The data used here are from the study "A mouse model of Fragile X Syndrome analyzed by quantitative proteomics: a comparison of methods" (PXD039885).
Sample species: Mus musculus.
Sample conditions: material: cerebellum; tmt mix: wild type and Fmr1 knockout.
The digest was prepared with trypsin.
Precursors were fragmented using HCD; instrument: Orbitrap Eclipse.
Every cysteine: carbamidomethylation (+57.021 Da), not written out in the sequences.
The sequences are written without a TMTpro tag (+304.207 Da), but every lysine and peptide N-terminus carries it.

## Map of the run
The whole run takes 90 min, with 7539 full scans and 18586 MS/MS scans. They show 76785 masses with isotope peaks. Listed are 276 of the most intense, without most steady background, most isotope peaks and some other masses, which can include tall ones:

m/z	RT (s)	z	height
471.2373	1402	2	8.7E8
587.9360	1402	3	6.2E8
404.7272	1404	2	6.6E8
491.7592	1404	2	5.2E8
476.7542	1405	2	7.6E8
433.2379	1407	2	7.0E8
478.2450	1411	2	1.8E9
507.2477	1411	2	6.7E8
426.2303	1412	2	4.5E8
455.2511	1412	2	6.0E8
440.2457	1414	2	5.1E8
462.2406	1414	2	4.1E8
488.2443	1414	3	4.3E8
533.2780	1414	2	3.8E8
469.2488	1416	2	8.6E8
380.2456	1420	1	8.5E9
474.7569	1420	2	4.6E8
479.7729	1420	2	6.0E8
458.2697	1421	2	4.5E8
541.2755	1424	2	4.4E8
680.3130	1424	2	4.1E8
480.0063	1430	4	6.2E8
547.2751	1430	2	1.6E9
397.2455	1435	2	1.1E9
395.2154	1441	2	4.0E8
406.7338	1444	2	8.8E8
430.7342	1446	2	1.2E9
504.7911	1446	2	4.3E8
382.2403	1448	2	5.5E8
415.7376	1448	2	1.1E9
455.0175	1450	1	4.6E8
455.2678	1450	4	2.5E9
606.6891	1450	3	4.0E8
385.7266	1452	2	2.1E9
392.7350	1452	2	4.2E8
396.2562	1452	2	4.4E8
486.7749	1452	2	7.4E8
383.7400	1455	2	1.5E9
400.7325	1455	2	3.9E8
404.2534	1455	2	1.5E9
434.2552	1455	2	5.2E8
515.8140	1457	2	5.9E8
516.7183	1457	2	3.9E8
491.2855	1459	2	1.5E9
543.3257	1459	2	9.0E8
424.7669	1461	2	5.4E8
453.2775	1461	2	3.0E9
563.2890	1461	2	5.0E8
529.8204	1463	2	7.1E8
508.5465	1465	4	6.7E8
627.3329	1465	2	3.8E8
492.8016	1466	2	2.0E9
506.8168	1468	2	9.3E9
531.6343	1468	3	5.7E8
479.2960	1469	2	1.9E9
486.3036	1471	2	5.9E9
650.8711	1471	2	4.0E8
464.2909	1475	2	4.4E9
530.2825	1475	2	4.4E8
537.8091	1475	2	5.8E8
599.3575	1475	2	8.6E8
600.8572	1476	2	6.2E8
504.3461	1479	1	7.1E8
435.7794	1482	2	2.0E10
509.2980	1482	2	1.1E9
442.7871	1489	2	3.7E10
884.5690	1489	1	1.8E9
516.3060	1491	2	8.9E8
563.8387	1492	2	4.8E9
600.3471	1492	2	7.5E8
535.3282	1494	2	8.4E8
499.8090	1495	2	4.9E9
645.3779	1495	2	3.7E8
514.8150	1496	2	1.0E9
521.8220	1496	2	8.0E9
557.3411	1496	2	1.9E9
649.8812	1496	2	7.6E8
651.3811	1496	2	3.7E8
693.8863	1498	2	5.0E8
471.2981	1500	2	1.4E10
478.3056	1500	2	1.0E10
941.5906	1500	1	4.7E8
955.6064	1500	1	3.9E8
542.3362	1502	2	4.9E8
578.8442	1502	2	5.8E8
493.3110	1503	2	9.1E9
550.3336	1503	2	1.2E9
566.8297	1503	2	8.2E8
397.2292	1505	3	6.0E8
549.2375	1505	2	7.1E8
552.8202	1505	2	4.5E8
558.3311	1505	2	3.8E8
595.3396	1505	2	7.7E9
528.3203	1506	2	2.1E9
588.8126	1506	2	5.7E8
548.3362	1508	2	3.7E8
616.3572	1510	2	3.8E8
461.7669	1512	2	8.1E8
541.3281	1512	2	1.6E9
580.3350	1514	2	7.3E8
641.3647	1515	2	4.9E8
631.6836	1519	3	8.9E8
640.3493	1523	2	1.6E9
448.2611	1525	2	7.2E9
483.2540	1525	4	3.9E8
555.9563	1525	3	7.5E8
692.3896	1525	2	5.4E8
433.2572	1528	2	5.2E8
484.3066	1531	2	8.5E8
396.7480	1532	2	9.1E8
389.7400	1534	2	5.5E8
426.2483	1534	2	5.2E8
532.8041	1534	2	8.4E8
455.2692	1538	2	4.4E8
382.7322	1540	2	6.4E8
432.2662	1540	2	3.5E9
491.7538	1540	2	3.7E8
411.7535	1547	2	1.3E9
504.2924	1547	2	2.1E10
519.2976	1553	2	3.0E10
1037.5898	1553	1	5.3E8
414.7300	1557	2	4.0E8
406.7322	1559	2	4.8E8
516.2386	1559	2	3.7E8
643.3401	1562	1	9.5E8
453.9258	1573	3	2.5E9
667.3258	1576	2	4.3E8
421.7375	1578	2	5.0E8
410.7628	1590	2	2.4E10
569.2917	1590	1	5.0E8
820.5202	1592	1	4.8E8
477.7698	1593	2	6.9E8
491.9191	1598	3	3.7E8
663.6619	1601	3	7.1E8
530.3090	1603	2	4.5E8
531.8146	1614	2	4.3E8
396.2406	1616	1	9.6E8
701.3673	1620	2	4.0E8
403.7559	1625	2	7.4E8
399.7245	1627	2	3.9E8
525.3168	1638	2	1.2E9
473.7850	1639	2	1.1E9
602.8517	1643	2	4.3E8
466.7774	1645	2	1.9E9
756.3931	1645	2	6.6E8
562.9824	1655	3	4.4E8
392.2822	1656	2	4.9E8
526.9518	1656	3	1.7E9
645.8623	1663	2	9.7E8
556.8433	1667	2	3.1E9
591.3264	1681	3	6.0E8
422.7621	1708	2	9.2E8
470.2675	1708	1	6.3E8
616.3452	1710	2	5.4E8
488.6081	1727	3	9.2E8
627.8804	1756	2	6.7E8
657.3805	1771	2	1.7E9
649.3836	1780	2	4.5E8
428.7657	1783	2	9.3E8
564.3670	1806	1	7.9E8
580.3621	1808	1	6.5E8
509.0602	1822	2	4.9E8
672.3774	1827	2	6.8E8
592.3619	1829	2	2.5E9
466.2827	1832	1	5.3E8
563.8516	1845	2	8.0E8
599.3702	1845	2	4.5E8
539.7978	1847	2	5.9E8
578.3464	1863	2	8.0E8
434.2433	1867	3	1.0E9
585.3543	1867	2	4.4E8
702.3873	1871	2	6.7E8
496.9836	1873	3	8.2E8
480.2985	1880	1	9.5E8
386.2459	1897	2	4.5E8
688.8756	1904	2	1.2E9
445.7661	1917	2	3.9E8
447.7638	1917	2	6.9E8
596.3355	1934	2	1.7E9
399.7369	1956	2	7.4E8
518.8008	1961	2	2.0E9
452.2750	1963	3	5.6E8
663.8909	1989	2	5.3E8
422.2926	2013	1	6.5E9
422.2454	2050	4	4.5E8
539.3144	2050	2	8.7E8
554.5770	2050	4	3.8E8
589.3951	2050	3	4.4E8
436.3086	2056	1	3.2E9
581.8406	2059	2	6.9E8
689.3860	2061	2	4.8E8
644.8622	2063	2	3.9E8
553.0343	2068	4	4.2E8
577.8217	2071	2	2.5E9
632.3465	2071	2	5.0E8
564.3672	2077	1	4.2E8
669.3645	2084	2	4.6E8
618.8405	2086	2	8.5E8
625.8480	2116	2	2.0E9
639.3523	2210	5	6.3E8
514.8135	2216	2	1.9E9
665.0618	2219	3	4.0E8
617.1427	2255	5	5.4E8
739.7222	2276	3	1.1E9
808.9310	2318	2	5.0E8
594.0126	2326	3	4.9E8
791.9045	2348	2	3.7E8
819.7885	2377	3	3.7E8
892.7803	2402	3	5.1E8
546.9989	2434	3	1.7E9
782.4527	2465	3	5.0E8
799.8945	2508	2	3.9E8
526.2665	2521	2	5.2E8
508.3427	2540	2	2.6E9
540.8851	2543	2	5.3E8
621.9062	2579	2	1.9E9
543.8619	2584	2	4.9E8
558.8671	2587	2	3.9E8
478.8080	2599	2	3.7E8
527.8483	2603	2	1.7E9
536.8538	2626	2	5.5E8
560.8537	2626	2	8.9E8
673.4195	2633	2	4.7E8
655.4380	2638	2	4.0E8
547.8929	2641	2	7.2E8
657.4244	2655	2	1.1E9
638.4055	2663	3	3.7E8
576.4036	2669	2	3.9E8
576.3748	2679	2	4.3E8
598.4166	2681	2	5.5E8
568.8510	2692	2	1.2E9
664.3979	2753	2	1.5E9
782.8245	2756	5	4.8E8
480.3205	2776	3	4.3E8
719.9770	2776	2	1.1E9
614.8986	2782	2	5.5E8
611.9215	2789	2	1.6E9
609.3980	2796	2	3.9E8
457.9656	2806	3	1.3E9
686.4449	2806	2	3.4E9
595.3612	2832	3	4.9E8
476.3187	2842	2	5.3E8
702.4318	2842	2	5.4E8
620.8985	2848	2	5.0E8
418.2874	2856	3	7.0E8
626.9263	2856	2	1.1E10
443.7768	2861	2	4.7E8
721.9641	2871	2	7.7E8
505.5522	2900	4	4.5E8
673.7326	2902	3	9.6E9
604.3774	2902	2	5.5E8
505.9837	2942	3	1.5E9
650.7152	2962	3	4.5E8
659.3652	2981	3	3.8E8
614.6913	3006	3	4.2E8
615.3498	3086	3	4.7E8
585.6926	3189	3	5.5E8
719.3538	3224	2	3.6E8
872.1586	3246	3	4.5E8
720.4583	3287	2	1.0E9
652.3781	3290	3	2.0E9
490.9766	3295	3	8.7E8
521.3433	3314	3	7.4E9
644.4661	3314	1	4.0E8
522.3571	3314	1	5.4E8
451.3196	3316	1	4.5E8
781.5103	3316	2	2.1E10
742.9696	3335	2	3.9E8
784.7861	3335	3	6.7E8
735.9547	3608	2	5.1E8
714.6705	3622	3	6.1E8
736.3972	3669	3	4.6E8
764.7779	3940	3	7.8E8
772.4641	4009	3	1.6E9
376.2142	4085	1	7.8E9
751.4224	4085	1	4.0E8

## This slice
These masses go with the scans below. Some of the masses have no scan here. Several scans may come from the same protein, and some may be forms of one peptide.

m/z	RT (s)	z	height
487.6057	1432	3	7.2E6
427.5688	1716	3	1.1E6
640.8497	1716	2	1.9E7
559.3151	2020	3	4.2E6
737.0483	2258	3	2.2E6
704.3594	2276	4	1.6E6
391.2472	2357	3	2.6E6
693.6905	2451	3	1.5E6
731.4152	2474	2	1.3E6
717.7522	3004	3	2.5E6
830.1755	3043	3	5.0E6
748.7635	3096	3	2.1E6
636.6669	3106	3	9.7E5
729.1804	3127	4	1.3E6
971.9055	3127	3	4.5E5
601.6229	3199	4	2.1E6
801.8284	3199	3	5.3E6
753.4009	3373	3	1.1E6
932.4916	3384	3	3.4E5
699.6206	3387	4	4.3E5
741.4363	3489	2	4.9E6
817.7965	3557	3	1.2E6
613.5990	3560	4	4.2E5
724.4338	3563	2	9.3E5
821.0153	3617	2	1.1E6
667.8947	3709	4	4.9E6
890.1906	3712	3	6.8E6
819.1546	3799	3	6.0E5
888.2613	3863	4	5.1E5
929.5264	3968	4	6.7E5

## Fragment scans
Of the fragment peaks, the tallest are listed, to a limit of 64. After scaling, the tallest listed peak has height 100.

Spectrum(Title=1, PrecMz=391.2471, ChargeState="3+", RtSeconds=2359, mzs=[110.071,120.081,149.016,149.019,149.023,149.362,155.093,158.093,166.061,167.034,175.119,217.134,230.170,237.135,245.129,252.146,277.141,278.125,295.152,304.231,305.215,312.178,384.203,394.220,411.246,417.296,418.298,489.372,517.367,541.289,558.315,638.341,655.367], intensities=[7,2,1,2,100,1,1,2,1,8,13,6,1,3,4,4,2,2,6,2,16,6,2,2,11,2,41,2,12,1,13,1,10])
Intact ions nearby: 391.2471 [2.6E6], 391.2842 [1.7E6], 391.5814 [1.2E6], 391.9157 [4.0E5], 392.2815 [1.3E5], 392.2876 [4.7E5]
Top candidate: LVPFVHR
Probability correct: 99%
Next best: none
Source protein: FHF complex subunit HOOK-interacting protein 1B (Fhip1b, Q3U2I3)
Fragment matches:
* 110.071 = imm H
* 120.081 = imm F
* 158.093 = y1-NH3
* 175.119 = y1
* 217.134 = PF-CO internal
* 237.135 = VH internal
* 245.129 = PF internal
* 295.152 = y2-NH3
* 305.215 = whole tag
* 312.178 = y2
* 384.203 = FVH internal
* 394.220 = y3-NH3
* 411.246 = y3
* 418.298 = b1
* 489.372 = a2
* 517.367 = b2
* 541.289 = y4-NH3
* 558.315 = y4
* 638.341 = y5-NH3
* 655.367 = y5

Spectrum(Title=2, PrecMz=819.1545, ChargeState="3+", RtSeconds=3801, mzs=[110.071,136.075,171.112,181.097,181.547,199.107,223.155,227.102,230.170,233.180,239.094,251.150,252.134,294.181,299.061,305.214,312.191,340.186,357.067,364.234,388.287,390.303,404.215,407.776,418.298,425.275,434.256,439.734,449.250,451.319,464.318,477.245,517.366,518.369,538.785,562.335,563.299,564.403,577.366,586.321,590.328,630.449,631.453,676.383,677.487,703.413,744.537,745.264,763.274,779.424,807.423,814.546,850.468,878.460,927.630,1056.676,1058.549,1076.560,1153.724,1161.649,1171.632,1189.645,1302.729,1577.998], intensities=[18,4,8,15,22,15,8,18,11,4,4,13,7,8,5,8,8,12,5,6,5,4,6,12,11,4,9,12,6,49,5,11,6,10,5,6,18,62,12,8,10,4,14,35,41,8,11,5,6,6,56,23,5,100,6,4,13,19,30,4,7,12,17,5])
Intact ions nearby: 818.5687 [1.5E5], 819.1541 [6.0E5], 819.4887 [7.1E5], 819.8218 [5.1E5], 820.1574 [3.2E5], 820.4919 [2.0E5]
Top candidate: EELMAPTLLPELHLLK
Probability correct: 99%
Next best: none
Source protein: Anaphase-promoting complex subunit 1 (Anapc1, P53995)
Fragment matches:
* 110.071 = imm H
* 171.112 = PT-CO internal
* 181.097 = PT-H2O internal
* 199.107 = PT internal
* 223.155 = LH-CO internal
* 227.102 = PE internal
* 251.150 = LH internal
* 294.181 = PTL-H2O internal
* 305.214 = whole tag
* 312.191 = PTL internal
* 340.186 = LPE internal
* 364.234 = LHL internal
* 407.776 = y4++
* 425.275 = PTLL internal
* 434.256 = b1
* 451.319 = y1
* 464.318 = y5++
* 477.245 = PELH internal
* 563.299 = b2
* 564.403 = y2
* 577.366 = y7++
* 590.328 = PELHL internal
* 676.383 = b3
* 677.487 = y3
* 703.413 = PELHLL internal
* 779.424 = a4
* 807.423 = b4
* 814.546 = y4
* 850.468 = a5
* 878.460 = b5
* 927.630 = y5
* 1056.676 = y6
* 1058.549 = b7-H2O
* 1076.560 = b7
* 1153.724 = y7
* 1161.649 = a8
* 1171.632 = b8-H2O
* 1189.645 = b8
* 1302.729 = b9
* 1577.998 = y11

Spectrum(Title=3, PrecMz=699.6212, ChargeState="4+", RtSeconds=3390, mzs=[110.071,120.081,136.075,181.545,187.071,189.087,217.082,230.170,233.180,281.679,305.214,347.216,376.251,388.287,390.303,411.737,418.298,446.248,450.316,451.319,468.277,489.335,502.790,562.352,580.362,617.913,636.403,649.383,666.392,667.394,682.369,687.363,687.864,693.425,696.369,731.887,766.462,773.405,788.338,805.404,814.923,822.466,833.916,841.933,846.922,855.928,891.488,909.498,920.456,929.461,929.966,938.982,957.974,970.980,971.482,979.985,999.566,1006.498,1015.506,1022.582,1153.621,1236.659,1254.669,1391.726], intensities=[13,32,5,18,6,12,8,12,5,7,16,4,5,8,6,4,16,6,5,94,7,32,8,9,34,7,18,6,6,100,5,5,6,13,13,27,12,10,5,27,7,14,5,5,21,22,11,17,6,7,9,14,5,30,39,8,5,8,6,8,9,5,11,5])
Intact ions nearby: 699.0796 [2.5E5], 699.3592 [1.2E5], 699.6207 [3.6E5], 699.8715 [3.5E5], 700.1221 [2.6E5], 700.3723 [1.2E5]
Top candidate: LAFGESLMTHAM(ox)TFTAVSEK
Probability correct: 99%
Next best: none
Source protein: Bleomycin hydrolase (Blmh, Q8R016)
Fragment matches:
* 110.071 = imm H
* 120.081 = imm F
* 187.071 = GE internal
* 189.087 = ES-CO internal
* 217.082 = ES internal
* 281.679 = y2-H2O++
* 305.214 = whole tag
* 390.303 = a1
* 418.298 = b1
* 451.319 = y1
* 489.335 = b2
* 562.352 = y2-H2O
* 580.362 = y2
* 636.403 = b3
* 649.383 = y3-H2O
* 667.394 = y3
* 687.363 = b10-H2O++
* 687.864 = b10-H2O++ 13C
* 693.425 = b4
* 696.369 = b10++
* 731.887 = b11++
* 766.462 = y4
* 805.404 = b12++
* 822.466 = b5
* 846.922 = b13-H2O++
* 855.928 = b13++
* 891.488 = b6-H2O
* 909.498 = b6
* 920.456 = b14-H2O++
* 929.461 = b14++
* 929.966 = b14++ 13C
* 970.980 = b15-H2O++
* 971.482 = b15-H2O++ 13C
* 979.985 = b15++
* 1006.498 = b16-H2O++
* 1015.506 = b16++
* 1022.582 = b7
* 1153.621 = b8
* 1236.659 = b9-H2O
* 1254.669 = b9
* 1391.726 = b10

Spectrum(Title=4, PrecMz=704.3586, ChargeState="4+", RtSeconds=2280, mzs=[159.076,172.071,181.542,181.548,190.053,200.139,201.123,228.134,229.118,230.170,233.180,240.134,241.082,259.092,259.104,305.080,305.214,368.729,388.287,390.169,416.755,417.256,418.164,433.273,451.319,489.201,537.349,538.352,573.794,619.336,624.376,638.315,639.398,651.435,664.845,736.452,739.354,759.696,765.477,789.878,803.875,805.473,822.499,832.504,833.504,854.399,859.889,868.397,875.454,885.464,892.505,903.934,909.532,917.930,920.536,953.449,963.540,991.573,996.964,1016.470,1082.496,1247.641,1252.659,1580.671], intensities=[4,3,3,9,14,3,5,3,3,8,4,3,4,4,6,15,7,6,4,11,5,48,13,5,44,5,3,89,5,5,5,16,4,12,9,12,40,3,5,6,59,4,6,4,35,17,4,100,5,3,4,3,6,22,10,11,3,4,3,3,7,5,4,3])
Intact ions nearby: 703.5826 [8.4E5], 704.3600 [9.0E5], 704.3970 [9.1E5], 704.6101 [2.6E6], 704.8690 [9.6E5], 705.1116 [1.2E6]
Top candidate: QAQQDRDEMAEEVASGNLSK
Probability correct: 99%
Next best: none
Source protein: Myosin-14 (Myh14, Q6URW6)
Fragment matches:
* 159.076 = AS internal
* 172.071 = GN internal
* 200.139 = NL-CO internal
* 201.123 = LS internal
* 228.134 = NL internal
* 229.118 = EV internal
* 241.082 = EE-H2O internal
* 259.092 = EE internal
* 259.104 = SGN internal
* 305.214 = whole tag
* 433.273 = b1
* 451.319 = y1
* 538.352 = y2
* 573.794 = b7++
* 638.315 = b8++
* 651.435 = y3
* 739.354 = b10++
* 765.477 = y4
* 803.875 = b11++
* 805.473 = y5-NH3
* 822.499 = y5
* 859.889 = b12-NH3++
* 868.397 = b12++
* 875.454 = b5
* 892.505 = y6-NH3
* 909.532 = y6
* 917.930 = b13++
* 953.449 = b14++
* 963.540 = y7-NH3
* 996.964 = b15++
* 1016.470 = b16-H2O++
* 1082.496 = b17++

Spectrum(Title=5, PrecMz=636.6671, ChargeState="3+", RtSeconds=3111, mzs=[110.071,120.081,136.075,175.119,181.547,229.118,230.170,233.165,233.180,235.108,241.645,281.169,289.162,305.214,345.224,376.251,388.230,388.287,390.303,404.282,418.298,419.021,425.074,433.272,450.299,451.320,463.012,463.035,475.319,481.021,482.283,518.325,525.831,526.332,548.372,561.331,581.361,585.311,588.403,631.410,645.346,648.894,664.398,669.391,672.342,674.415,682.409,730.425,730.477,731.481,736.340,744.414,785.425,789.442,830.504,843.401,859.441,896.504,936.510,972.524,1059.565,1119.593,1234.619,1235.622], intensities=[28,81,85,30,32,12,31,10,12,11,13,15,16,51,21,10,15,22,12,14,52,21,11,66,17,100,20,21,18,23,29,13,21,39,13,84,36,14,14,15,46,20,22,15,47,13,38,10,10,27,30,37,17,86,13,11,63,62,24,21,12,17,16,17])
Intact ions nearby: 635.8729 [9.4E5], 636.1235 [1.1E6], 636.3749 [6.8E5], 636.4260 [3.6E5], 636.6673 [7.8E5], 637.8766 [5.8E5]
Top candidate: LYTVDYLSNM(ox)VGGR
Probability correct: 99%
Next best: none
Source protein: Bleomycin hydrolase (Blmh, Q8R016)
Fragment matches:
* 136.075 = imm Y
* 175.119 = y1
* 289.162 = y3
* 305.214 = whole tag
* 388.230 = y4
* 390.303 = a1
* 418.298 = b1
* 581.361 = b2
* 585.311 = y6-CH4SO
* 664.398 = b3-H2O
* 672.342 = y7-CH4SO
* 682.409 = b3
* 736.340 = y7
* 785.425 = y8-CH4SO
* 896.504 = b5
* 1059.565 = b6

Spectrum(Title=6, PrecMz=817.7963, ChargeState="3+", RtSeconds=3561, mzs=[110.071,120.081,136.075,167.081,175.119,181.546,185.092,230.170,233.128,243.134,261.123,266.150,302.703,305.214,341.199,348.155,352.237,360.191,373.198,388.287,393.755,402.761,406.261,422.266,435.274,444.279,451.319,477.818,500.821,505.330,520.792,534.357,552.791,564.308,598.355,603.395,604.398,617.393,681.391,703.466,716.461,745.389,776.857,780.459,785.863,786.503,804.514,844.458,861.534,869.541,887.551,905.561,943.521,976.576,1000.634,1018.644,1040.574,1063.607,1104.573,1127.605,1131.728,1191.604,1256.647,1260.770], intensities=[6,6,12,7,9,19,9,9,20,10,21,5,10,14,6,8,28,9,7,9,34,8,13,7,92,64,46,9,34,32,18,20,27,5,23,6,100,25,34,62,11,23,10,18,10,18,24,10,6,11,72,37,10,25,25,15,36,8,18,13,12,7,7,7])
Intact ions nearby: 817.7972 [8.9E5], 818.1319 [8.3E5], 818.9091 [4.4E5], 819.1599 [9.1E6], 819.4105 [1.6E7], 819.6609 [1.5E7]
Top candidate: TVVVTTILESPYVM(ox)M(ox)K
Probability correct: 99%
Next best: none
Source protein: Glutamate receptor 2 (Gria2, P23819)
Fragment matches:
* 136.075 = imm Y
* 167.081 = SP-H2O internal
* 185.092 = SP internal
* 233.128 = PY-CO internal
* 243.134 = LE internal
* 261.123 = PY internal
* 305.214 = whole tag
* 341.199 = y3-CH4SO++
* 348.155 = SPY internal
* 360.191 = PYV internal
* 373.198 = y3++
* 406.261 = b1
* 451.319 = y1
* 505.330 = b2
* 520.792 = y6-CH4SO++
* 534.357 = y2-CH4SO
* 552.791 = y6++
* 598.355 = y2
* 604.398 = b3
* 681.391 = y3-CH4SO
* 703.466 = b4
* 745.389 = y3
* 780.459 = y4-CH4SO
* 786.503 = b5-H2O
* 804.514 = b5
* 844.458 = y4
* 887.551 = b6-H2O
* 905.561 = b6
* 943.521 = y5-CH4SO
* 1000.634 = b7-H2O
* 1018.644 = b7
* 1040.574 = y6-CH4SO
* 1104.573 = y6
* 1127.605 = y7-CH4SO
* 1131.728 = b8
* 1191.604 = y7
* 1256.647 = y8-CH4SO
* 1260.770 = b9

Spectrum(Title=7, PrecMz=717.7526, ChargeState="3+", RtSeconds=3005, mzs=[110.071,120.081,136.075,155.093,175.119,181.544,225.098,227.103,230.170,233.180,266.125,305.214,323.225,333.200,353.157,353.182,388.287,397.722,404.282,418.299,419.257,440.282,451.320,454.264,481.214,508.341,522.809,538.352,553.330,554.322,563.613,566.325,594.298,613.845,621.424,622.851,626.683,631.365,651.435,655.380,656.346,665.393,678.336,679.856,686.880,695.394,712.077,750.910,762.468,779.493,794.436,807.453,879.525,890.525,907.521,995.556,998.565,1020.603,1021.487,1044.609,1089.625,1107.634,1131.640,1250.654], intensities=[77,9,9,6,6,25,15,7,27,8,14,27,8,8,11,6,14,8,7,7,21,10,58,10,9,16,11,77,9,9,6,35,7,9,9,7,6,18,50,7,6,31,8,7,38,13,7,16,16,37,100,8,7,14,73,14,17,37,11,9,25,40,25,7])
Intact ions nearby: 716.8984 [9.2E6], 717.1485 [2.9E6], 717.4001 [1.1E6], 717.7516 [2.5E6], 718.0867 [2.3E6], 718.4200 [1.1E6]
Top candidate: NFVELISHQQLSK
Probability correct: 99%
Next best: none
Source protein: Testis-expressed protein 10 (Tex10, Q3URQ0)
Fragment matches:
* 110.071 = imm H
* 120.081 = imm F
* 225.098 = SH internal
* 266.125 = HQ internal
* 305.214 = whole tag
* 353.157 = SHQ internal
* 419.257 = b1
* 451.320 = y1
* 481.214 = SHQQ internal
* 522.809 = y6++
* 538.352 = y2
* 566.325 = b2
* 613.845 = b8-H2O++
* 622.851 = b8++
* 651.435 = y3
* 665.393 = b3
* 686.880 = b9++
* 712.077 = precursor-NH3+++
* 750.910 = b10++
* 762.468 = y4-NH3
* 779.493 = y4
* 794.436 = b4
* 807.453 = b11++
* 879.525 = a5
* 890.525 = y5-NH3
* 907.521 = b5
* 1020.603 = b6
* 1044.609 = y6
* 1089.625 = b7-H2O
* 1107.634 = b7
* 1131.640 = y7

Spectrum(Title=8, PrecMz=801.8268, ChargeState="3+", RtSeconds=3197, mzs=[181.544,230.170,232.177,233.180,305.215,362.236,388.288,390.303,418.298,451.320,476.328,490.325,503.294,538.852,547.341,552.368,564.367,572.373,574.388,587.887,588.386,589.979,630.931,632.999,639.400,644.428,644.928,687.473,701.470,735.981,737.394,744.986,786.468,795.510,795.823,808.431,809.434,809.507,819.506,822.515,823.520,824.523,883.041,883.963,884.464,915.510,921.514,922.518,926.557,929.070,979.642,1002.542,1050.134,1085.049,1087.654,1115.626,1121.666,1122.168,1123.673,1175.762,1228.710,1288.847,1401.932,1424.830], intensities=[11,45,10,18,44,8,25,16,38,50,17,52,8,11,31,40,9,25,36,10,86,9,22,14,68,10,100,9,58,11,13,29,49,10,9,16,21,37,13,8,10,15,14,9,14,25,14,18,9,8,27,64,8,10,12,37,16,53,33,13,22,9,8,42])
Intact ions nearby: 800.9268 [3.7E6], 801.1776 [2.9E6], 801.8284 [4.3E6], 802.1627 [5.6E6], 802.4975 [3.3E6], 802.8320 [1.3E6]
Top candidate: LEKPVLLSEFSTK
Probability correct: 99%
Next best: none
Source protein: Protein phosphatase 1 regulatory inhibitor subunit 16B (Ppp1r16b, Q8VHQ3)
Fragment matches:
* 305.215 = whole tag
* 390.303 = a1
* 418.298 = b1
* 451.320 = y1
* 490.325 = b3++
* 538.852 = b4++
* 547.341 = b2
* 552.368 = y2
* 588.386 = b5++
* 639.400 = y3
* 644.928 = b6++
* 701.470 = b7++
* 735.981 = b8-H2O++
* 744.986 = b8++
* 786.468 = y4
* 795.823 = precursor-H2O+++
* 809.507 = b9++
* 883.041 = b10++
* 915.510 = y5
* 926.557 = b11++
* 929.070 = y11++
* 979.642 = b3
* 1002.542 = y6
* 1115.626 = y7
* 1175.762 = b5
* 1228.710 = y8
* 1288.847 = b6
* 1401.932 = b7
* 1424.830 = y10
Probably co-isolated: GPLPLSSQHRGDTDQASNILASFGLSAR (4+, m/z 800.68): y5 503.294, b3 572.373, y7 737.394, y8 808.431, y9 921.514

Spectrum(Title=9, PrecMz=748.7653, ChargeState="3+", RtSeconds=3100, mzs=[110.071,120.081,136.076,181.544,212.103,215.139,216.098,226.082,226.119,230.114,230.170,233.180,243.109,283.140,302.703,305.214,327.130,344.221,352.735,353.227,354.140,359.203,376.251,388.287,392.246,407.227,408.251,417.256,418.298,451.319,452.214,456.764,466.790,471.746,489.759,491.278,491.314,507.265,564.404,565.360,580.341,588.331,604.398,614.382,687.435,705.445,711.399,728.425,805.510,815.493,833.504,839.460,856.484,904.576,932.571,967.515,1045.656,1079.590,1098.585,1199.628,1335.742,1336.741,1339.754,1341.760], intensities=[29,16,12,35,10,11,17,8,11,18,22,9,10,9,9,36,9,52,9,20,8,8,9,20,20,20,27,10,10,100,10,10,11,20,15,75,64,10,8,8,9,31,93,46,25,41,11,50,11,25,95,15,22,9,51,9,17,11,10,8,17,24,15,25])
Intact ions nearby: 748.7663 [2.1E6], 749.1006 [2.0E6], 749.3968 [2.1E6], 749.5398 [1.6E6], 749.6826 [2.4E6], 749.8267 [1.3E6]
Top candidate: SVLTQVLTNQQNYK
Probability correct: 99%
Next best: none
Source protein: E3 ubiquitin-protein ligase UBR3 (Ubr3, Q5U430)
Fragment matches:
* 136.076 = imm Y
* 212.103 = TQ-H2O internal
* 215.139 = LT internal
* 216.098 = TN internal
* 230.114 = TQ internal
* 243.109 = NQ internal
* 305.214 = whole tag
* 392.246 = b1
* 451.319 = y1
* 491.314 = b2
* 604.398 = b3
* 614.382 = y2
* 687.435 = b4-H2O
* 705.445 = b4
* 711.399 = y3-NH3
* 728.425 = y3
* 805.510 = a5
* 815.493 = b5-H2O
* 833.504 = b5
* 839.460 = y4-NH3
* 856.484 = y4
* 904.576 = a6
* 932.571 = b6
* 967.515 = y5-NH3
* 1045.656 = b7
* 1098.585 = y6
* 1199.628 = y7

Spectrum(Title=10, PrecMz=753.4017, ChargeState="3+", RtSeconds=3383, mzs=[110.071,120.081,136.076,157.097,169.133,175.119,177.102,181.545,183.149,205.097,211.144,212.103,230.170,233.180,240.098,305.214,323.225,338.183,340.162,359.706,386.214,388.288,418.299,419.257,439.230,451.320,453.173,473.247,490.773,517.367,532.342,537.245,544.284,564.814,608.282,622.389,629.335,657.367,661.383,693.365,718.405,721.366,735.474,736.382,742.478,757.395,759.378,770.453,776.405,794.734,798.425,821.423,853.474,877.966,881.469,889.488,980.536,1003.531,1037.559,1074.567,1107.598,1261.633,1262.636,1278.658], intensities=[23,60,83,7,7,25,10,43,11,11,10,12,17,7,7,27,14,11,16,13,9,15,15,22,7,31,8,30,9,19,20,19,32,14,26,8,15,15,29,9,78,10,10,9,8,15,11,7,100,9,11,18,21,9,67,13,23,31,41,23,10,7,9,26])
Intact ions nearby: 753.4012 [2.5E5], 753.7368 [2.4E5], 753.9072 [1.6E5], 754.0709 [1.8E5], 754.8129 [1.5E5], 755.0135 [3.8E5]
Top candidate: NLEGYVGFANLPNQVYR
Probability correct: 99%
Next best: none
Source protein: Septin-7 (Septin7, O55131)
Fragment matches:
* 120.081 = imm F
* 136.076 = imm Y
* 157.097 = VG internal
* 175.119 = y1
* 177.102 = GF-CO internal
* 183.149 = LP-CO internal
* 205.097 = GF internal
* 211.144 = LP internal
* 212.103 = PN internal
* 305.214 = whole tag
* 338.183 = y2
* 340.162 = PNQ internal
* 419.257 = b1
* 439.230 = NLPN internal
* 532.342 = b2
* 661.383 = b3
* 718.405 = b4
* 759.378 = y6-NH3
* 776.405 = y6
* 853.474 = a5
* 881.469 = b5
* 889.488 = y7
* 980.536 = b6
* 1003.531 = y8
* 1037.559 = b7
* 1074.567 = y9
* 1261.633 = y11-NH3
* 1262.636 = y11-NH3 13C
* 1278.658 = y11

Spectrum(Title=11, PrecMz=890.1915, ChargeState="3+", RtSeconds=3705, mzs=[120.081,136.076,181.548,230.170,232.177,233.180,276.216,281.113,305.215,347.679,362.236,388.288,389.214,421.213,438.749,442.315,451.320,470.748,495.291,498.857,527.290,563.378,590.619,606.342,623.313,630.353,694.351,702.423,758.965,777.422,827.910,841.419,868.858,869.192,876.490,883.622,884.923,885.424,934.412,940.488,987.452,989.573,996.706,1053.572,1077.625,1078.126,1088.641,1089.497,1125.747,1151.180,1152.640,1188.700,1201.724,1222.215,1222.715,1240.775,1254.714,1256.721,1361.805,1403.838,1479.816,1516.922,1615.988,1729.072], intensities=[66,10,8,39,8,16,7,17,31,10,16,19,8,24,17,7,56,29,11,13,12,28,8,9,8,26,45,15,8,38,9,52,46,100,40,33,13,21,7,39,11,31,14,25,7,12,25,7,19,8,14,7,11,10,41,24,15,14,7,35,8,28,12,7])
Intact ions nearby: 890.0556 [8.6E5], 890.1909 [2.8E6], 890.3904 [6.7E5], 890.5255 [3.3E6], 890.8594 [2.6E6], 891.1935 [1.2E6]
Top candidate: GM(ox)GGAFVLVLYDEIKK
Probability correct: 99%
Next best: none
Source protein: ADP/ATP translocase 1 (Slc25a4, P48962) (or a close relative)
Fragment matches:
* 120.081 = imm F
* 136.076 = imm Y
* 305.215 = whole tag
* 362.236 = b1
* 442.315 = y2++
* 451.320 = y1
* 498.857 = y3++
* 563.378 = y4++
* 623.313 = b4
* 630.353 = b5-CH4SO
* 694.351 = b5
* 702.423 = y6++
* 758.965 = y7++
* 777.422 = b6-CH4SO
* 841.419 = b6
* 868.858 = precursor-CH4SO+++
* 869.192 = precursor-CH4SO+++ 13C
* 876.490 = b7-CH4SO
* 883.622 = y2
* 940.488 = b7
* 989.573 = b8-CH4SO
* 996.706 = y3
* 1053.572 = b8
* 1088.641 = b9-CH4SO
* 1125.747 = y4
* 1152.640 = b9
* 1201.724 = b10-CH4SO
* 1240.775 = y5
* 1403.838 = y6
* 1479.816 = b12-CH4SO
* 1516.922 = y7
* 1615.988 = y8
* 1729.072 = y9

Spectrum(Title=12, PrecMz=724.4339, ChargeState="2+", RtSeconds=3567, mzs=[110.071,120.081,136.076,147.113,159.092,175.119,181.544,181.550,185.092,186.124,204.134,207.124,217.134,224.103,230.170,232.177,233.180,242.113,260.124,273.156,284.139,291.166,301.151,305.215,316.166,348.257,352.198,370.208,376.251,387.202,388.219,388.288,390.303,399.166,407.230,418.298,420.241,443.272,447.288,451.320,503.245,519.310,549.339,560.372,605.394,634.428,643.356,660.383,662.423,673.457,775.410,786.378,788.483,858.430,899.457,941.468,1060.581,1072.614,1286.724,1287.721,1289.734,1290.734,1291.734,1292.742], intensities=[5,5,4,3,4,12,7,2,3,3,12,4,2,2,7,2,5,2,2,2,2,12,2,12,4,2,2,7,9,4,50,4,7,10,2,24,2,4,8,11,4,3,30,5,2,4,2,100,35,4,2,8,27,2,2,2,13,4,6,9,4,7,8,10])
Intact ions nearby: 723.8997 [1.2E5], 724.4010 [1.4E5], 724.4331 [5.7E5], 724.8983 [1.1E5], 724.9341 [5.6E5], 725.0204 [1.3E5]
Top candidate: AALLDPFAAVR
Probability correct: 99%
Next best: none
Source protein: Dynein axonemal assembly factor 5 (Dnaaf5, B9EJR8)
Fragment matches:
* 120.081 = imm F
* 175.119 = y1
* 305.215 = whole tag
* 316.166 = PFA internal
* 348.257 = a1
* 376.251 = b1
* 387.202 = PFAA internal
* 447.288 = b2
* 560.372 = b3
* 643.356 = y6-NH3
* 660.383 = y6
* 673.457 = b4
* 775.410 = y7
* 788.483 = b5
* 1072.614 = y10

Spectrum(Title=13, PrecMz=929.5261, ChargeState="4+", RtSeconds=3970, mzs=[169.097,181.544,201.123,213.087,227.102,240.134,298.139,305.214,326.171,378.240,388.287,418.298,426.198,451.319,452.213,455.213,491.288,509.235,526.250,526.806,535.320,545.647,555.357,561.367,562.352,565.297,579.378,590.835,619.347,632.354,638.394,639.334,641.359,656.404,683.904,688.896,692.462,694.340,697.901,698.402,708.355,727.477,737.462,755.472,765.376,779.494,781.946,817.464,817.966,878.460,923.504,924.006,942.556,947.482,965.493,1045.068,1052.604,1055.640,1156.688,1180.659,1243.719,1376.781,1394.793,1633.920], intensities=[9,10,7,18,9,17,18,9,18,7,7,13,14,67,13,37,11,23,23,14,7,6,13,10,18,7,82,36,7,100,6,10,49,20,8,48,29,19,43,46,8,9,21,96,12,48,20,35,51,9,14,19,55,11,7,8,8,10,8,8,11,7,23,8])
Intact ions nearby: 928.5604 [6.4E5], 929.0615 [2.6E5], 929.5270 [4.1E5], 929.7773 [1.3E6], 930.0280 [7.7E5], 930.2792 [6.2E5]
Top candidate: LHTVPEAQTLPAAPDLEALSLSTLYSIQK
Probability correct: 99%
Next best: none
Source protein: RING finger protein unkempt homolog (Unk, Q8BL48)
Fragment matches:
* 169.097 = PA internal
* 201.123 = TV internal
* 213.087 = PD internal
* 227.102 = PE internal
* 240.134 = PAA internal
* 298.139 = PEA internal
* 305.214 = whole tag
* 326.171 = VPE internal
* 378.240 = b4++
* 418.298 = b1
* 426.198 = PEAQ internal
* 451.319 = y1
* 452.213 = PAAPD internal
* 455.213 = PDLE internal
* 491.288 = b6++
* 526.250 = PDLEA internal
* 526.806 = b7++
* 555.357 = b2
* 561.367 = y2-H2O
* 562.352 = y2-NH3
* 565.297 = PAAPDL internal
* 579.378 = y2
* 590.835 = b8++
* 632.354 = b9-H2O++
* 638.394 = b3-H2O
* 639.334 = PDLEAL internal
* 641.359 = b9++
* 656.404 = b3
* 688.896 = b10-H2O++
* 692.462 = y3
* 697.901 = b10++
* 698.402 = b10++ 13C
* 727.477 = a4
* 737.462 = b4-H2O
* 755.472 = b4
* 779.494 = y4
* 781.946 = b12++
* 817.464 = b13++
* 817.966 = b13++ 13C
* 923.504 = b15++
* 924.006 = b15++ 13C
* 942.556 = y5
* 1052.604 = b7
* 1055.640 = y6
* 1156.688 = y7
* 1180.659 = b8
* 1243.719 = y8
* 1376.781 = b10-H2O
* 1394.793 = b10
* 1633.920 = b13

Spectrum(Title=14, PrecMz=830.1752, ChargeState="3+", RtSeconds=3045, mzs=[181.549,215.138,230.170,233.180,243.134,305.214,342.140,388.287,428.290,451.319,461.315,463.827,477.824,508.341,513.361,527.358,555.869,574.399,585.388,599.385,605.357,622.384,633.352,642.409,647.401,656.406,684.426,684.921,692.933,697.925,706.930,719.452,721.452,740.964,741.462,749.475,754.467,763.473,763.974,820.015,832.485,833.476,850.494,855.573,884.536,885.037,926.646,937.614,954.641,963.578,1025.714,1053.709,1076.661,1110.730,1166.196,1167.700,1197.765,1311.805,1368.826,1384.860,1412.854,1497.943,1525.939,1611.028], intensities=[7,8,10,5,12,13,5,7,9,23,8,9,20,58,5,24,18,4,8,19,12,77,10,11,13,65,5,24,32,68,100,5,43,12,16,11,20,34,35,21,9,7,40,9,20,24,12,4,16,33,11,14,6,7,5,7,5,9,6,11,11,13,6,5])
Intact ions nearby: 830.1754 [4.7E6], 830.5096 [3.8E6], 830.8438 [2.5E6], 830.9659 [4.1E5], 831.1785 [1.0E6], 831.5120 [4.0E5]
Top candidate: RLPLAVVGSNTIIEVNGK
Probability correct: 99%
Next best: none
Source protein: Septin-7 (Septin7, O55131)
Fragment matches:
* 215.138 = TI internal
* 243.134 = IE internal
* 305.214 = whole tag
* 428.290 = b5++
* 451.319 = y1
* 461.315 = b1
* 477.824 = b6++
* 508.341 = y2
* 527.358 = b7++
* 555.869 = b8++
* 574.399 = b2
* 599.385 = b9++
* 605.357 = y3-NH3
* 622.384 = y3
* 647.401 = b10-H2O++
* 656.406 = b10++
* 697.925 = b11-H2O++
* 706.930 = b11++
* 721.452 = y4
* 754.467 = b12-H2O++
* 763.473 = b12++
* 763.974 = b12++ 13C
* 820.015 = b13++
* 832.485 = y5-H2O
* 833.476 = y5-NH3
* 850.494 = y5
* 855.573 = b5
* 884.536 = b14++
* 885.037 = b14++ 13C
* 926.646 = a6
* 937.614 = b6-NH3
* 954.641 = b6
* 963.578 = y6
* 1025.714 = a7
* 1053.709 = b7
* 1076.661 = y7
* 1110.730 = b8
* 1197.765 = b9
* 1311.805 = b10
* 1384.860 = a11
* 1412.854 = b11
* 1497.943 = a12
* 1525.939 = b12

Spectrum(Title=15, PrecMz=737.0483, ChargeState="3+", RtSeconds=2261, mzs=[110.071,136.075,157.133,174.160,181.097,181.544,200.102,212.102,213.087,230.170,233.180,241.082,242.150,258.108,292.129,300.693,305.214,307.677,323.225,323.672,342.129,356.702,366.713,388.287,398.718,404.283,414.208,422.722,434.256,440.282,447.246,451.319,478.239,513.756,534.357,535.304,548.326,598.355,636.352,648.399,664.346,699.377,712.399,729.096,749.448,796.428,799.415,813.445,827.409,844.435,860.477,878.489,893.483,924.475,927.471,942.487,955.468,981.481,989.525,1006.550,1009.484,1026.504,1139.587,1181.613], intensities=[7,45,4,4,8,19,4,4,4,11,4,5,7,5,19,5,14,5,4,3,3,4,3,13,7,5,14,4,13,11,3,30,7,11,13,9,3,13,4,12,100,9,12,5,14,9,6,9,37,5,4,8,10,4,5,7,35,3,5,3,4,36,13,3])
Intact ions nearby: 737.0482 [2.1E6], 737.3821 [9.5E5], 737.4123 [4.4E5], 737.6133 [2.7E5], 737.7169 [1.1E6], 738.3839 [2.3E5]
Top candidate: ETEYQALQETNM(ox)K
Probability correct: 99%
Next best: none
Source protein: Thyroid hormone receptor interactor 11 (Trip11, B2RY51)
Fragment matches:
* 136.075 = imm Y
* 200.102 = QA internal
* 242.150 = LQ internal
* 258.108 = QE internal
* 292.129 = YQ internal
* 305.214 = whole tag
* 356.702 = y3++
* 434.256 = b1
* 451.319 = y1
* 534.357 = y2-CH4SO
* 535.304 = b2
* 598.355 = y2
* 636.352 = a3
* 648.399 = y3-CH4SO
* 664.346 = b3
* 712.399 = y3
* 749.448 = y4-CH4SO
* 799.415 = a4
* 813.445 = y4
* 827.409 = b4
* 878.489 = y5-CH4SO
* 924.475 = y5-H2O
* 927.471 = a5
* 942.487 = y5
* 955.468 = b5
* 1006.550 = y6-CH4SO
* 1009.484 = b6-NH3
* 1026.504 = b6
* 1139.587 = b7

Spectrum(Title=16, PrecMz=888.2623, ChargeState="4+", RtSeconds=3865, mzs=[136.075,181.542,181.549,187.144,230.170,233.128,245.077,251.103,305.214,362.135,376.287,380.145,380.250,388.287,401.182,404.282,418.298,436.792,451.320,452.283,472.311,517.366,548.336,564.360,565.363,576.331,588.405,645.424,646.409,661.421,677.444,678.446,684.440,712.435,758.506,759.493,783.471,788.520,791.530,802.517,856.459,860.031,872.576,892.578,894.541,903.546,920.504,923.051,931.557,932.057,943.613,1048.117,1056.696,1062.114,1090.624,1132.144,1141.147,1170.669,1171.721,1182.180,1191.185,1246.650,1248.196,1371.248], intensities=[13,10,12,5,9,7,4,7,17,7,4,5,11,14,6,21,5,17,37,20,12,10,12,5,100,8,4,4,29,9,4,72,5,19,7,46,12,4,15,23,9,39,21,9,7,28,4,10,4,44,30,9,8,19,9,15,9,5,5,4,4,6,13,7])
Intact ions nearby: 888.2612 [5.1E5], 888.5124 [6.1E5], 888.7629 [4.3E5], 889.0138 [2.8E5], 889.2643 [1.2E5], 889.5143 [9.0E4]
Top candidate: VIELLAIDKDSGPYGTVDYTIINK
Probability correct: 99%
Next best: none
Source protein: Protocadherin Fat 2 (Fat2, Q5F226)
Fragment matches:
* 136.075 = imm Y
* 305.214 = whole tag
* 362.135 = DYT-H2O internal
* 376.287 = a1
* 380.145 = DYT internal
* 404.282 = b1
* 451.320 = y1
* 517.366 = b2
* 548.336 = y2-NH3
* 565.363 = y2
* 646.409 = b3
* 661.421 = y3-NH3
* 678.446 = y3
* 759.493 = b4
* 791.530 = y4
* 802.517 = b9++
* 860.031 = b10++
* 872.576 = b5
* 892.578 = y5
* 894.541 = b11-H2O++
* 903.546 = b11++
* 923.051 = b12-H2O++
* 932.057 = b12++
* 943.613 = b6
* 1056.696 = b7
* 1062.114 = b14++
* 1090.624 = b15++
* 1132.144 = b16-H2O++
* 1141.147 = b16++
* 1170.669 = y7
* 1171.721 = b8
* 1182.180 = b17-NH3++
* 1248.196 = b18++
* 1371.248 = b20-H2O++

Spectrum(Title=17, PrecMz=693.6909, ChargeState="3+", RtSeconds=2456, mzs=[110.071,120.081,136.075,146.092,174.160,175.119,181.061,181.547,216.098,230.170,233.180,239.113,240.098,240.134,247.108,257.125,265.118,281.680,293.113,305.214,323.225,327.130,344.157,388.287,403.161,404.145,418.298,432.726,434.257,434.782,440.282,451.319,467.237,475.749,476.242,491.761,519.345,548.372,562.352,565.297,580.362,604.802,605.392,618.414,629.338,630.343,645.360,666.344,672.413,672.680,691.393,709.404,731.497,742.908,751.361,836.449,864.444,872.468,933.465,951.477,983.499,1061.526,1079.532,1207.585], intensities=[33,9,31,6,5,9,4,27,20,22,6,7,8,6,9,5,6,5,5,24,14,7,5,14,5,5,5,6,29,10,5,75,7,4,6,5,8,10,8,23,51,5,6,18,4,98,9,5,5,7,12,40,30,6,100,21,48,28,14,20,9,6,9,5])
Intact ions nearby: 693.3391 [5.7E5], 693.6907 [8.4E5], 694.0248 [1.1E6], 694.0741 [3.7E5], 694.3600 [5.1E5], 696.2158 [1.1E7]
Top candidate: EMEGLSQQYEEK
Probability correct: 99%
Next best: none
Source protein: Myosin-11 (Myh11, O08638)
Fragment matches:
* 136.075 = imm Y
* 216.098 = SQ internal
* 257.125 = QQ internal
* 265.118 = YE-CO internal
* 281.680 = y2-H2O++
* 293.113 = YE internal
* 305.214 = whole tag
* 344.157 = SQQ internal
* 434.257 = b1
* 451.319 = y1
* 491.761 = y5-H2O++
* 562.352 = y2-H2O
* 565.297 = b2
* 580.362 = y2
* 666.344 = a3
* 691.393 = y3-H2O
* 709.404 = y3
* 751.361 = b4
* 836.449 = a5
* 864.444 = b5
* 872.468 = y4
* 933.465 = b6-H2O
* 951.477 = b6
* 983.499 = y5-NH3
* 1061.526 = b7-H2O
* 1079.532 = b7
* 1207.585 = b8

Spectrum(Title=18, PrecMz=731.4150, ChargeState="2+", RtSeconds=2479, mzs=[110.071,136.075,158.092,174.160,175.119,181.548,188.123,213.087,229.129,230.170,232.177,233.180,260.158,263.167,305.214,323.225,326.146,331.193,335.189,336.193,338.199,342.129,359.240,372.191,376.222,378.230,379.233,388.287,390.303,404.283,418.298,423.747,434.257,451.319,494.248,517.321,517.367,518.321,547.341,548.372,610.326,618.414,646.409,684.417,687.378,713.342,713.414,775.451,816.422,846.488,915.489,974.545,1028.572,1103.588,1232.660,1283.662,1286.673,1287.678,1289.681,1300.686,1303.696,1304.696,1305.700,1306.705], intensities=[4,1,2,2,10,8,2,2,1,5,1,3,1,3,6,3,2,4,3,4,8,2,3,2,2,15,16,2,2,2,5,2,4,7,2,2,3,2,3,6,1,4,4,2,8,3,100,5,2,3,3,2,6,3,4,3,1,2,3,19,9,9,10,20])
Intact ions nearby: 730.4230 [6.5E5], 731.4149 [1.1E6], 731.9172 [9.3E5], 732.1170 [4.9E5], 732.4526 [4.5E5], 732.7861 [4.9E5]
Top candidate: ELVEAQELAR
Probability correct: 99%
Next best: none
Source protein: Sarcolemmal membrane-associated protein (Slmap, Q3URD3)
Fragment matches:
* 158.092 = y1-NH3
* 175.119 = y1
* 229.129 = y2-NH3
* 305.214 = whole tag
* 335.189 = y6-H2O++
* 359.240 = y3
* 434.257 = b1
* 547.341 = b2
* 618.414 = a3
* 646.409 = b3
* 687.378 = y6
* 775.451 = b4
* 816.422 = y7
* 846.488 = b5
* 915.489 = y8
* 974.545 = b6
* 1028.572 = y9
* 1103.588 = b7

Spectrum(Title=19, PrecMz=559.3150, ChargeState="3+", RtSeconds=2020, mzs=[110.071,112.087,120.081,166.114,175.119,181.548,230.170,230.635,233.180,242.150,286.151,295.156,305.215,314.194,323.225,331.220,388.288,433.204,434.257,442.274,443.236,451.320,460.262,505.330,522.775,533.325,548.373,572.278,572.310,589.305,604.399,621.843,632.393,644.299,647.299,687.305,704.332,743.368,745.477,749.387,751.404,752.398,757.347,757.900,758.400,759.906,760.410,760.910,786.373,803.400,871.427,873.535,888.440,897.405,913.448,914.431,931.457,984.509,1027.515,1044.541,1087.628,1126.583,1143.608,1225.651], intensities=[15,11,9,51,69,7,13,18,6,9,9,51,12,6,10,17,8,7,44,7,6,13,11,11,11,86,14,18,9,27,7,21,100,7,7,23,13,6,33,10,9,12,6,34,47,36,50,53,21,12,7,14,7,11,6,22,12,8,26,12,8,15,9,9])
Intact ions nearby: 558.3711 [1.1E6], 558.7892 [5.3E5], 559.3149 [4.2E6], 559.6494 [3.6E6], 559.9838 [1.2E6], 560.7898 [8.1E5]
Top candidate: EVVLQVDEERR
Probability correct: 99%
Next best: none
Source protein: Myosin-14 (Myh14, Q6URW6)
Fragment matches:
* 112.087 = imm R-NH3
* 166.114 = y2++
* 175.119 = y1
* 230.635 = y3++
* 242.150 = LQ internal
* 286.151 = y4-H2O++
* 295.156 = y4++
* 305.215 = whole tag
* 314.194 = y2-NH3
* 331.220 = y2
* 434.257 = b1
* 443.236 = y3-NH3
* 460.262 = y3
* 505.330 = a2
* 522.775 = y8++
* 533.325 = b2
* 572.278 = y4-NH3
* 572.310 = y9++
* 589.305 = y4
* 604.399 = a3
* 621.843 = y10++
* 632.393 = b3
* 687.305 = y5-NH3
* 704.332 = y5
* 745.477 = b4
* 786.373 = y6-NH3
* 803.400 = y6
* 873.535 = b5
* 913.448 = y7-H2O
* 914.431 = y7-NH3
* 931.457 = y7
* 1027.515 = y8-NH3
* 1044.541 = y8
* 1087.628 = b7
* 1126.583 = y9-NH3
* 1143.608 = y9
* 1225.651 = y10-NH3

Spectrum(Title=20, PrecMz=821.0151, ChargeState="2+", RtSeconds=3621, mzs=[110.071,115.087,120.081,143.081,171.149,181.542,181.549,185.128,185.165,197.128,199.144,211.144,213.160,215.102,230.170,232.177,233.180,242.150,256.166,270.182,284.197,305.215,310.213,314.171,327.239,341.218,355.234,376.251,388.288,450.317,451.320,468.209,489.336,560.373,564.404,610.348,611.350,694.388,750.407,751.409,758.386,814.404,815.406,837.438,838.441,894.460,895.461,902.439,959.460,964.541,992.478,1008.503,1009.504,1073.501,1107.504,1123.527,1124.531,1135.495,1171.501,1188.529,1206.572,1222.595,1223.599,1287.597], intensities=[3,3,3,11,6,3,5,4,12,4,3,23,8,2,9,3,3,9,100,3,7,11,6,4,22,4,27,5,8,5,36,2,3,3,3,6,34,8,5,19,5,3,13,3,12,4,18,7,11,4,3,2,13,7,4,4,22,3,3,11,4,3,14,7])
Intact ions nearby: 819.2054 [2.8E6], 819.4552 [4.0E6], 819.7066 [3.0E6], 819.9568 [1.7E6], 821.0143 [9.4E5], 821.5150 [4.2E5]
Top candidate: ALAFEQLLK
Probability correct: 75%
Next best: ALAFEQIIK - 15%
I/L variants: identical fragment masses.
Source protein: Thyroid hormone receptor interactor 11 (Trip11, B2RY51)
Fragment matches for the first candidate:
* 120.081 = imm F
* 305.215 = whole tag
* 376.251 = b1
* 451.320 = y1
* 489.336 = b2
* 560.373 = b3
* 564.404 = y2
* 964.541 = b6

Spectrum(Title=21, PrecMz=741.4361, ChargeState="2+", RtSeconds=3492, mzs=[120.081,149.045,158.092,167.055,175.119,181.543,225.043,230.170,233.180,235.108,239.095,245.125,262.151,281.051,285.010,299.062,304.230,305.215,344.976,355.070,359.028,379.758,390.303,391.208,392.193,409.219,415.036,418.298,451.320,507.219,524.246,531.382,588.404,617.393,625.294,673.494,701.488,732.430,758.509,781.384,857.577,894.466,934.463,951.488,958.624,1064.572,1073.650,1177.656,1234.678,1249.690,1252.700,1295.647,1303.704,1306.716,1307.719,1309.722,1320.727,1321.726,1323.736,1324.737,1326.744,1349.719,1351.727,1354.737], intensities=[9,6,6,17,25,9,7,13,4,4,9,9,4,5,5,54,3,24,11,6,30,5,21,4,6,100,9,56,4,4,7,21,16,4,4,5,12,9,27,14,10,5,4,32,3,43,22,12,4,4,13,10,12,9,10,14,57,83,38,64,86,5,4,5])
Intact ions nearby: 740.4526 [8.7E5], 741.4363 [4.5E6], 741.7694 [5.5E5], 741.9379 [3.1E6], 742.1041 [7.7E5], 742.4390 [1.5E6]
Top candidate: LLGLGVTDFSR
Probability correct: 99%
Next best: none
Source protein: Myosin-14 (Myh14, Q6URW6)
Fragment matches:
* 120.081 = imm F
* 158.092 = y1-NH3
* 175.119 = y1
* 235.108 = FS internal
* 245.125 = y2-NH3
* 262.151 = y2
* 305.215 = whole tag
* 390.303 = a1
* 391.208 = y3-H2O
* 392.193 = y3-NH3
* 409.219 = y3
* 418.298 = b1
* 507.219 = y4-NH3
* 524.246 = y4
* 531.382 = b2
* 588.404 = b3
* 625.294 = y5
* 673.494 = a4
* 701.488 = b4
* 732.430 = precursor-H2O++
* 758.509 = b5
* 781.384 = y7
* 857.577 = b6
* 894.466 = y8
* 934.463 = y9-NH3
* 951.488 = y9
* 958.624 = b7
* 1064.572 = y10
* 1073.650 = b8

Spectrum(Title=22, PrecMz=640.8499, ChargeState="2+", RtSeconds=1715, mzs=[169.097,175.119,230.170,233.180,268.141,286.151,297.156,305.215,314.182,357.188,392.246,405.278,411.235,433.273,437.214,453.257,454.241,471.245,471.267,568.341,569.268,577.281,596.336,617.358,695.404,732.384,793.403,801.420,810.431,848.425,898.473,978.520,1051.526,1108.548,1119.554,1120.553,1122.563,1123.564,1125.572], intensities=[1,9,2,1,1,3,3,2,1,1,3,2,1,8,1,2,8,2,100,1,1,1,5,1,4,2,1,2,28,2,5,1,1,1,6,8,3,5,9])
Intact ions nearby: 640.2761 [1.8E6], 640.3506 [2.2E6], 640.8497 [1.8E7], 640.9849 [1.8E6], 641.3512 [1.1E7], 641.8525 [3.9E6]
Top candidate: QYVDPAQR
Probability correct: 99%
Next best: none
Source protein: Methyltransferase-like 26 (Mettl26, Q9DCS2)
Fragment matches:
* 169.097 = PA internal
* 175.119 = y1
* 286.151 = y2-NH3
* 297.156 = PAQ internal
* 305.215 = whole tag
* 357.188 = y3-NH3
* 405.278 = a1
* 433.273 = b1
* 453.257 = y4-H2O
* 454.241 = y4-NH3
* 471.267 = y4
* 568.341 = a2
* 569.268 = y5-NH3
* 596.336 = b2
* 695.404 = b3
* 793.403 = b4-NH3
* 810.431 = b4
* 848.425 = y7
* 978.520 = b6

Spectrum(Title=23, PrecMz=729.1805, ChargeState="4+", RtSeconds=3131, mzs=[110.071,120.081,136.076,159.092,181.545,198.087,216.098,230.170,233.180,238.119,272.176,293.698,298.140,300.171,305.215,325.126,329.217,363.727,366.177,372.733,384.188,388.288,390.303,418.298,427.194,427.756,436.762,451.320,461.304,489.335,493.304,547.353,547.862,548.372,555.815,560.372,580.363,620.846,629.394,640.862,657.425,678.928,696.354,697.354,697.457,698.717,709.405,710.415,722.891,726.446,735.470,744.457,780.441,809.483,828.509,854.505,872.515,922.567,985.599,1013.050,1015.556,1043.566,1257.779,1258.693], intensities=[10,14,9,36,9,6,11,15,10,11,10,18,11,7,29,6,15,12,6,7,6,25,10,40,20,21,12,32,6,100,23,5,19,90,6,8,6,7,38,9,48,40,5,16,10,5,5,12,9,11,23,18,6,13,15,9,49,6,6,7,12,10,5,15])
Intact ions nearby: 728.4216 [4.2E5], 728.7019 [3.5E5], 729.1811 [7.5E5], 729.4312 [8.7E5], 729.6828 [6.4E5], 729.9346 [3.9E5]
Top candidate: IAPASQIDSAWIVYNKPK
Probability correct: 99%
Next best: none
Source protein: Anaphase-promoting complex subunit 1 (Anapc1, P53995)
Fragment matches:
* 136.076 = imm Y
* 159.092 = imm W
* 198.087 = SQ-H2O internal
* 216.098 = SQ internal
* 272.176 = WI-CO internal
* 300.171 = WI internal
* 305.215 = whole tag
* 384.188 = PASQ internal
* 390.303 = a1
* 418.298 = b1
* 451.320 = y1
* 489.335 = b2
* 547.353 = NK internal
* 547.862 = y4++
* 548.372 = y2
* 629.394 = y5++
* 657.425 = b4
* 678.928 = y6++
* 710.415 = YNK internal
* 726.446 = b5-H2O
* 735.470 = y7++
* 744.457 = b5
* 809.483 = VYNK internal
* 828.509 = y8++
* 854.505 = b6-H2O
* 872.515 = b6
* 985.599 = b7
* 1257.779 = y5
* 1258.693 = b10

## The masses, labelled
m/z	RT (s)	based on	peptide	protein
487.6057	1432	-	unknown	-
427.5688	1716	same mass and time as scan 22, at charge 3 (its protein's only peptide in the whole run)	QYVDPAQR	Mettl26 (rests on one peptide)
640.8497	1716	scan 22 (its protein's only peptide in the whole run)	QYVDPAQR	Mettl26 (rests on one peptide)
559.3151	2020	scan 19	EVVLQVDEERR	Myh14
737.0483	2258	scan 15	ETEYQALQETNM(ox)K	Trip11
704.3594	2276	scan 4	QAQQDRDEMAEEVASGNLSK	Myh14
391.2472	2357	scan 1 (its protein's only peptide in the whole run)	LVPFVHR	Fhip1b (rests on one peptide)
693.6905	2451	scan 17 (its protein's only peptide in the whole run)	EMEGLSQQYEEK	Myh11 (rests on one peptide)
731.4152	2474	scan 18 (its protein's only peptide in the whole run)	ELVEAQELAR	Slmap (rests on one peptide)
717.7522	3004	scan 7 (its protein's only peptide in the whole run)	NFVELISHQQLSK	Tex10 (rests on one peptide)
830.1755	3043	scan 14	RLPLAVVGSNTIIEVNGK	Septin7
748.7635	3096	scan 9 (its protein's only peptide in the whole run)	SVLTQVLTNQQNYK	Ubr3 (rests on one peptide)
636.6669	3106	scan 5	LYTVDYLSNM(ox)VGGR	Blmh
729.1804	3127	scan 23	IAPASQIDSAWIVYNKPK	Anapc1
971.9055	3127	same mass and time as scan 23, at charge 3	IAPASQIDSAWIVYNKPK	Anapc1
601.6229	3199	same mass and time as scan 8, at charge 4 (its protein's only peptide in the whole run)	LEKPVLLSEFSTK	Ppp1r16b (rests on one peptide)
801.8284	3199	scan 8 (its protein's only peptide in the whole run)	LEKPVLLSEFSTK	Ppp1r16b (rests on one peptide)
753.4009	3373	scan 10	NLEGYVGFANLPNQVYR	Septin7
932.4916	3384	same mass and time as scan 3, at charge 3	LAFGESLMTHAM(ox)TFTAVSEK	Blmh
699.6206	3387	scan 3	LAFGESLMTHAM(ox)TFTAVSEK	Blmh
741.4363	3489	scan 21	LLGLGVTDFSR	Myh14
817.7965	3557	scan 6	TVVVTTILESPYVM(ox)M(ox)K	Gria2
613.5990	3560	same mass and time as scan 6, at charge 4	TVVVTTILESPYVM(ox)M(ox)K	Gria2
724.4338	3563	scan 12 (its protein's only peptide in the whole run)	AALLDPFAAVR	Dnaaf5 (rests on one peptide)
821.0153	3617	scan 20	ALAFEQLLK (I or L uncertain)	Trip11
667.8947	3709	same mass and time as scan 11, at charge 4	GM(ox)GGAFVLVLYDEIKK	Slc25a4 (or a close relative)
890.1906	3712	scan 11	GM(ox)GGAFVLVLYDEIKK	Slc25a4 (or a close relative)
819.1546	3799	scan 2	EELMAPTLLPELHLLK	Anapc1
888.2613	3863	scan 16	VIELLAIDKDSGPYGTVDYTIINK	Fat2
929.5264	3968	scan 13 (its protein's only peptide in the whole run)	LHTVPEAQTLPAAPDLEALSLSTLYSIQK	Unk (rests on one peptide)

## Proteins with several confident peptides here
- Scans 2 and 23: 2 peptides of Anaphase-promoting complex subunit 1 (Anapc1, P53995). These scans cover residues 1147-1164 and 1649-1664 of its 1944 residues.
- Scans 3 and 5: 2 peptides of Bleomycin hydrolase (Blmh, Q8R016). These scans cover residues 283-296 and 363-382 of its 455 residues.
- Scans 4, 19 and 21: 3 peptides of Myosin-14 (Myh14, Q6URW6). These scans cover residues 407-417, 1726-1745 and 1874-1884 of its 2000 residues.
- Scans 10 and 14: 2 peptides of Septin-7 (Septin7, O55131). These scans cover residues 25-41 and 242-259 of its 436 residues.
- Scans 15 and 20: 2 peptides of Thyroid hormone receptor interactor 11 (Trip11, B2RY51). These scans cover residues 1473-1485 and 1504-1512 of its 1976 residues.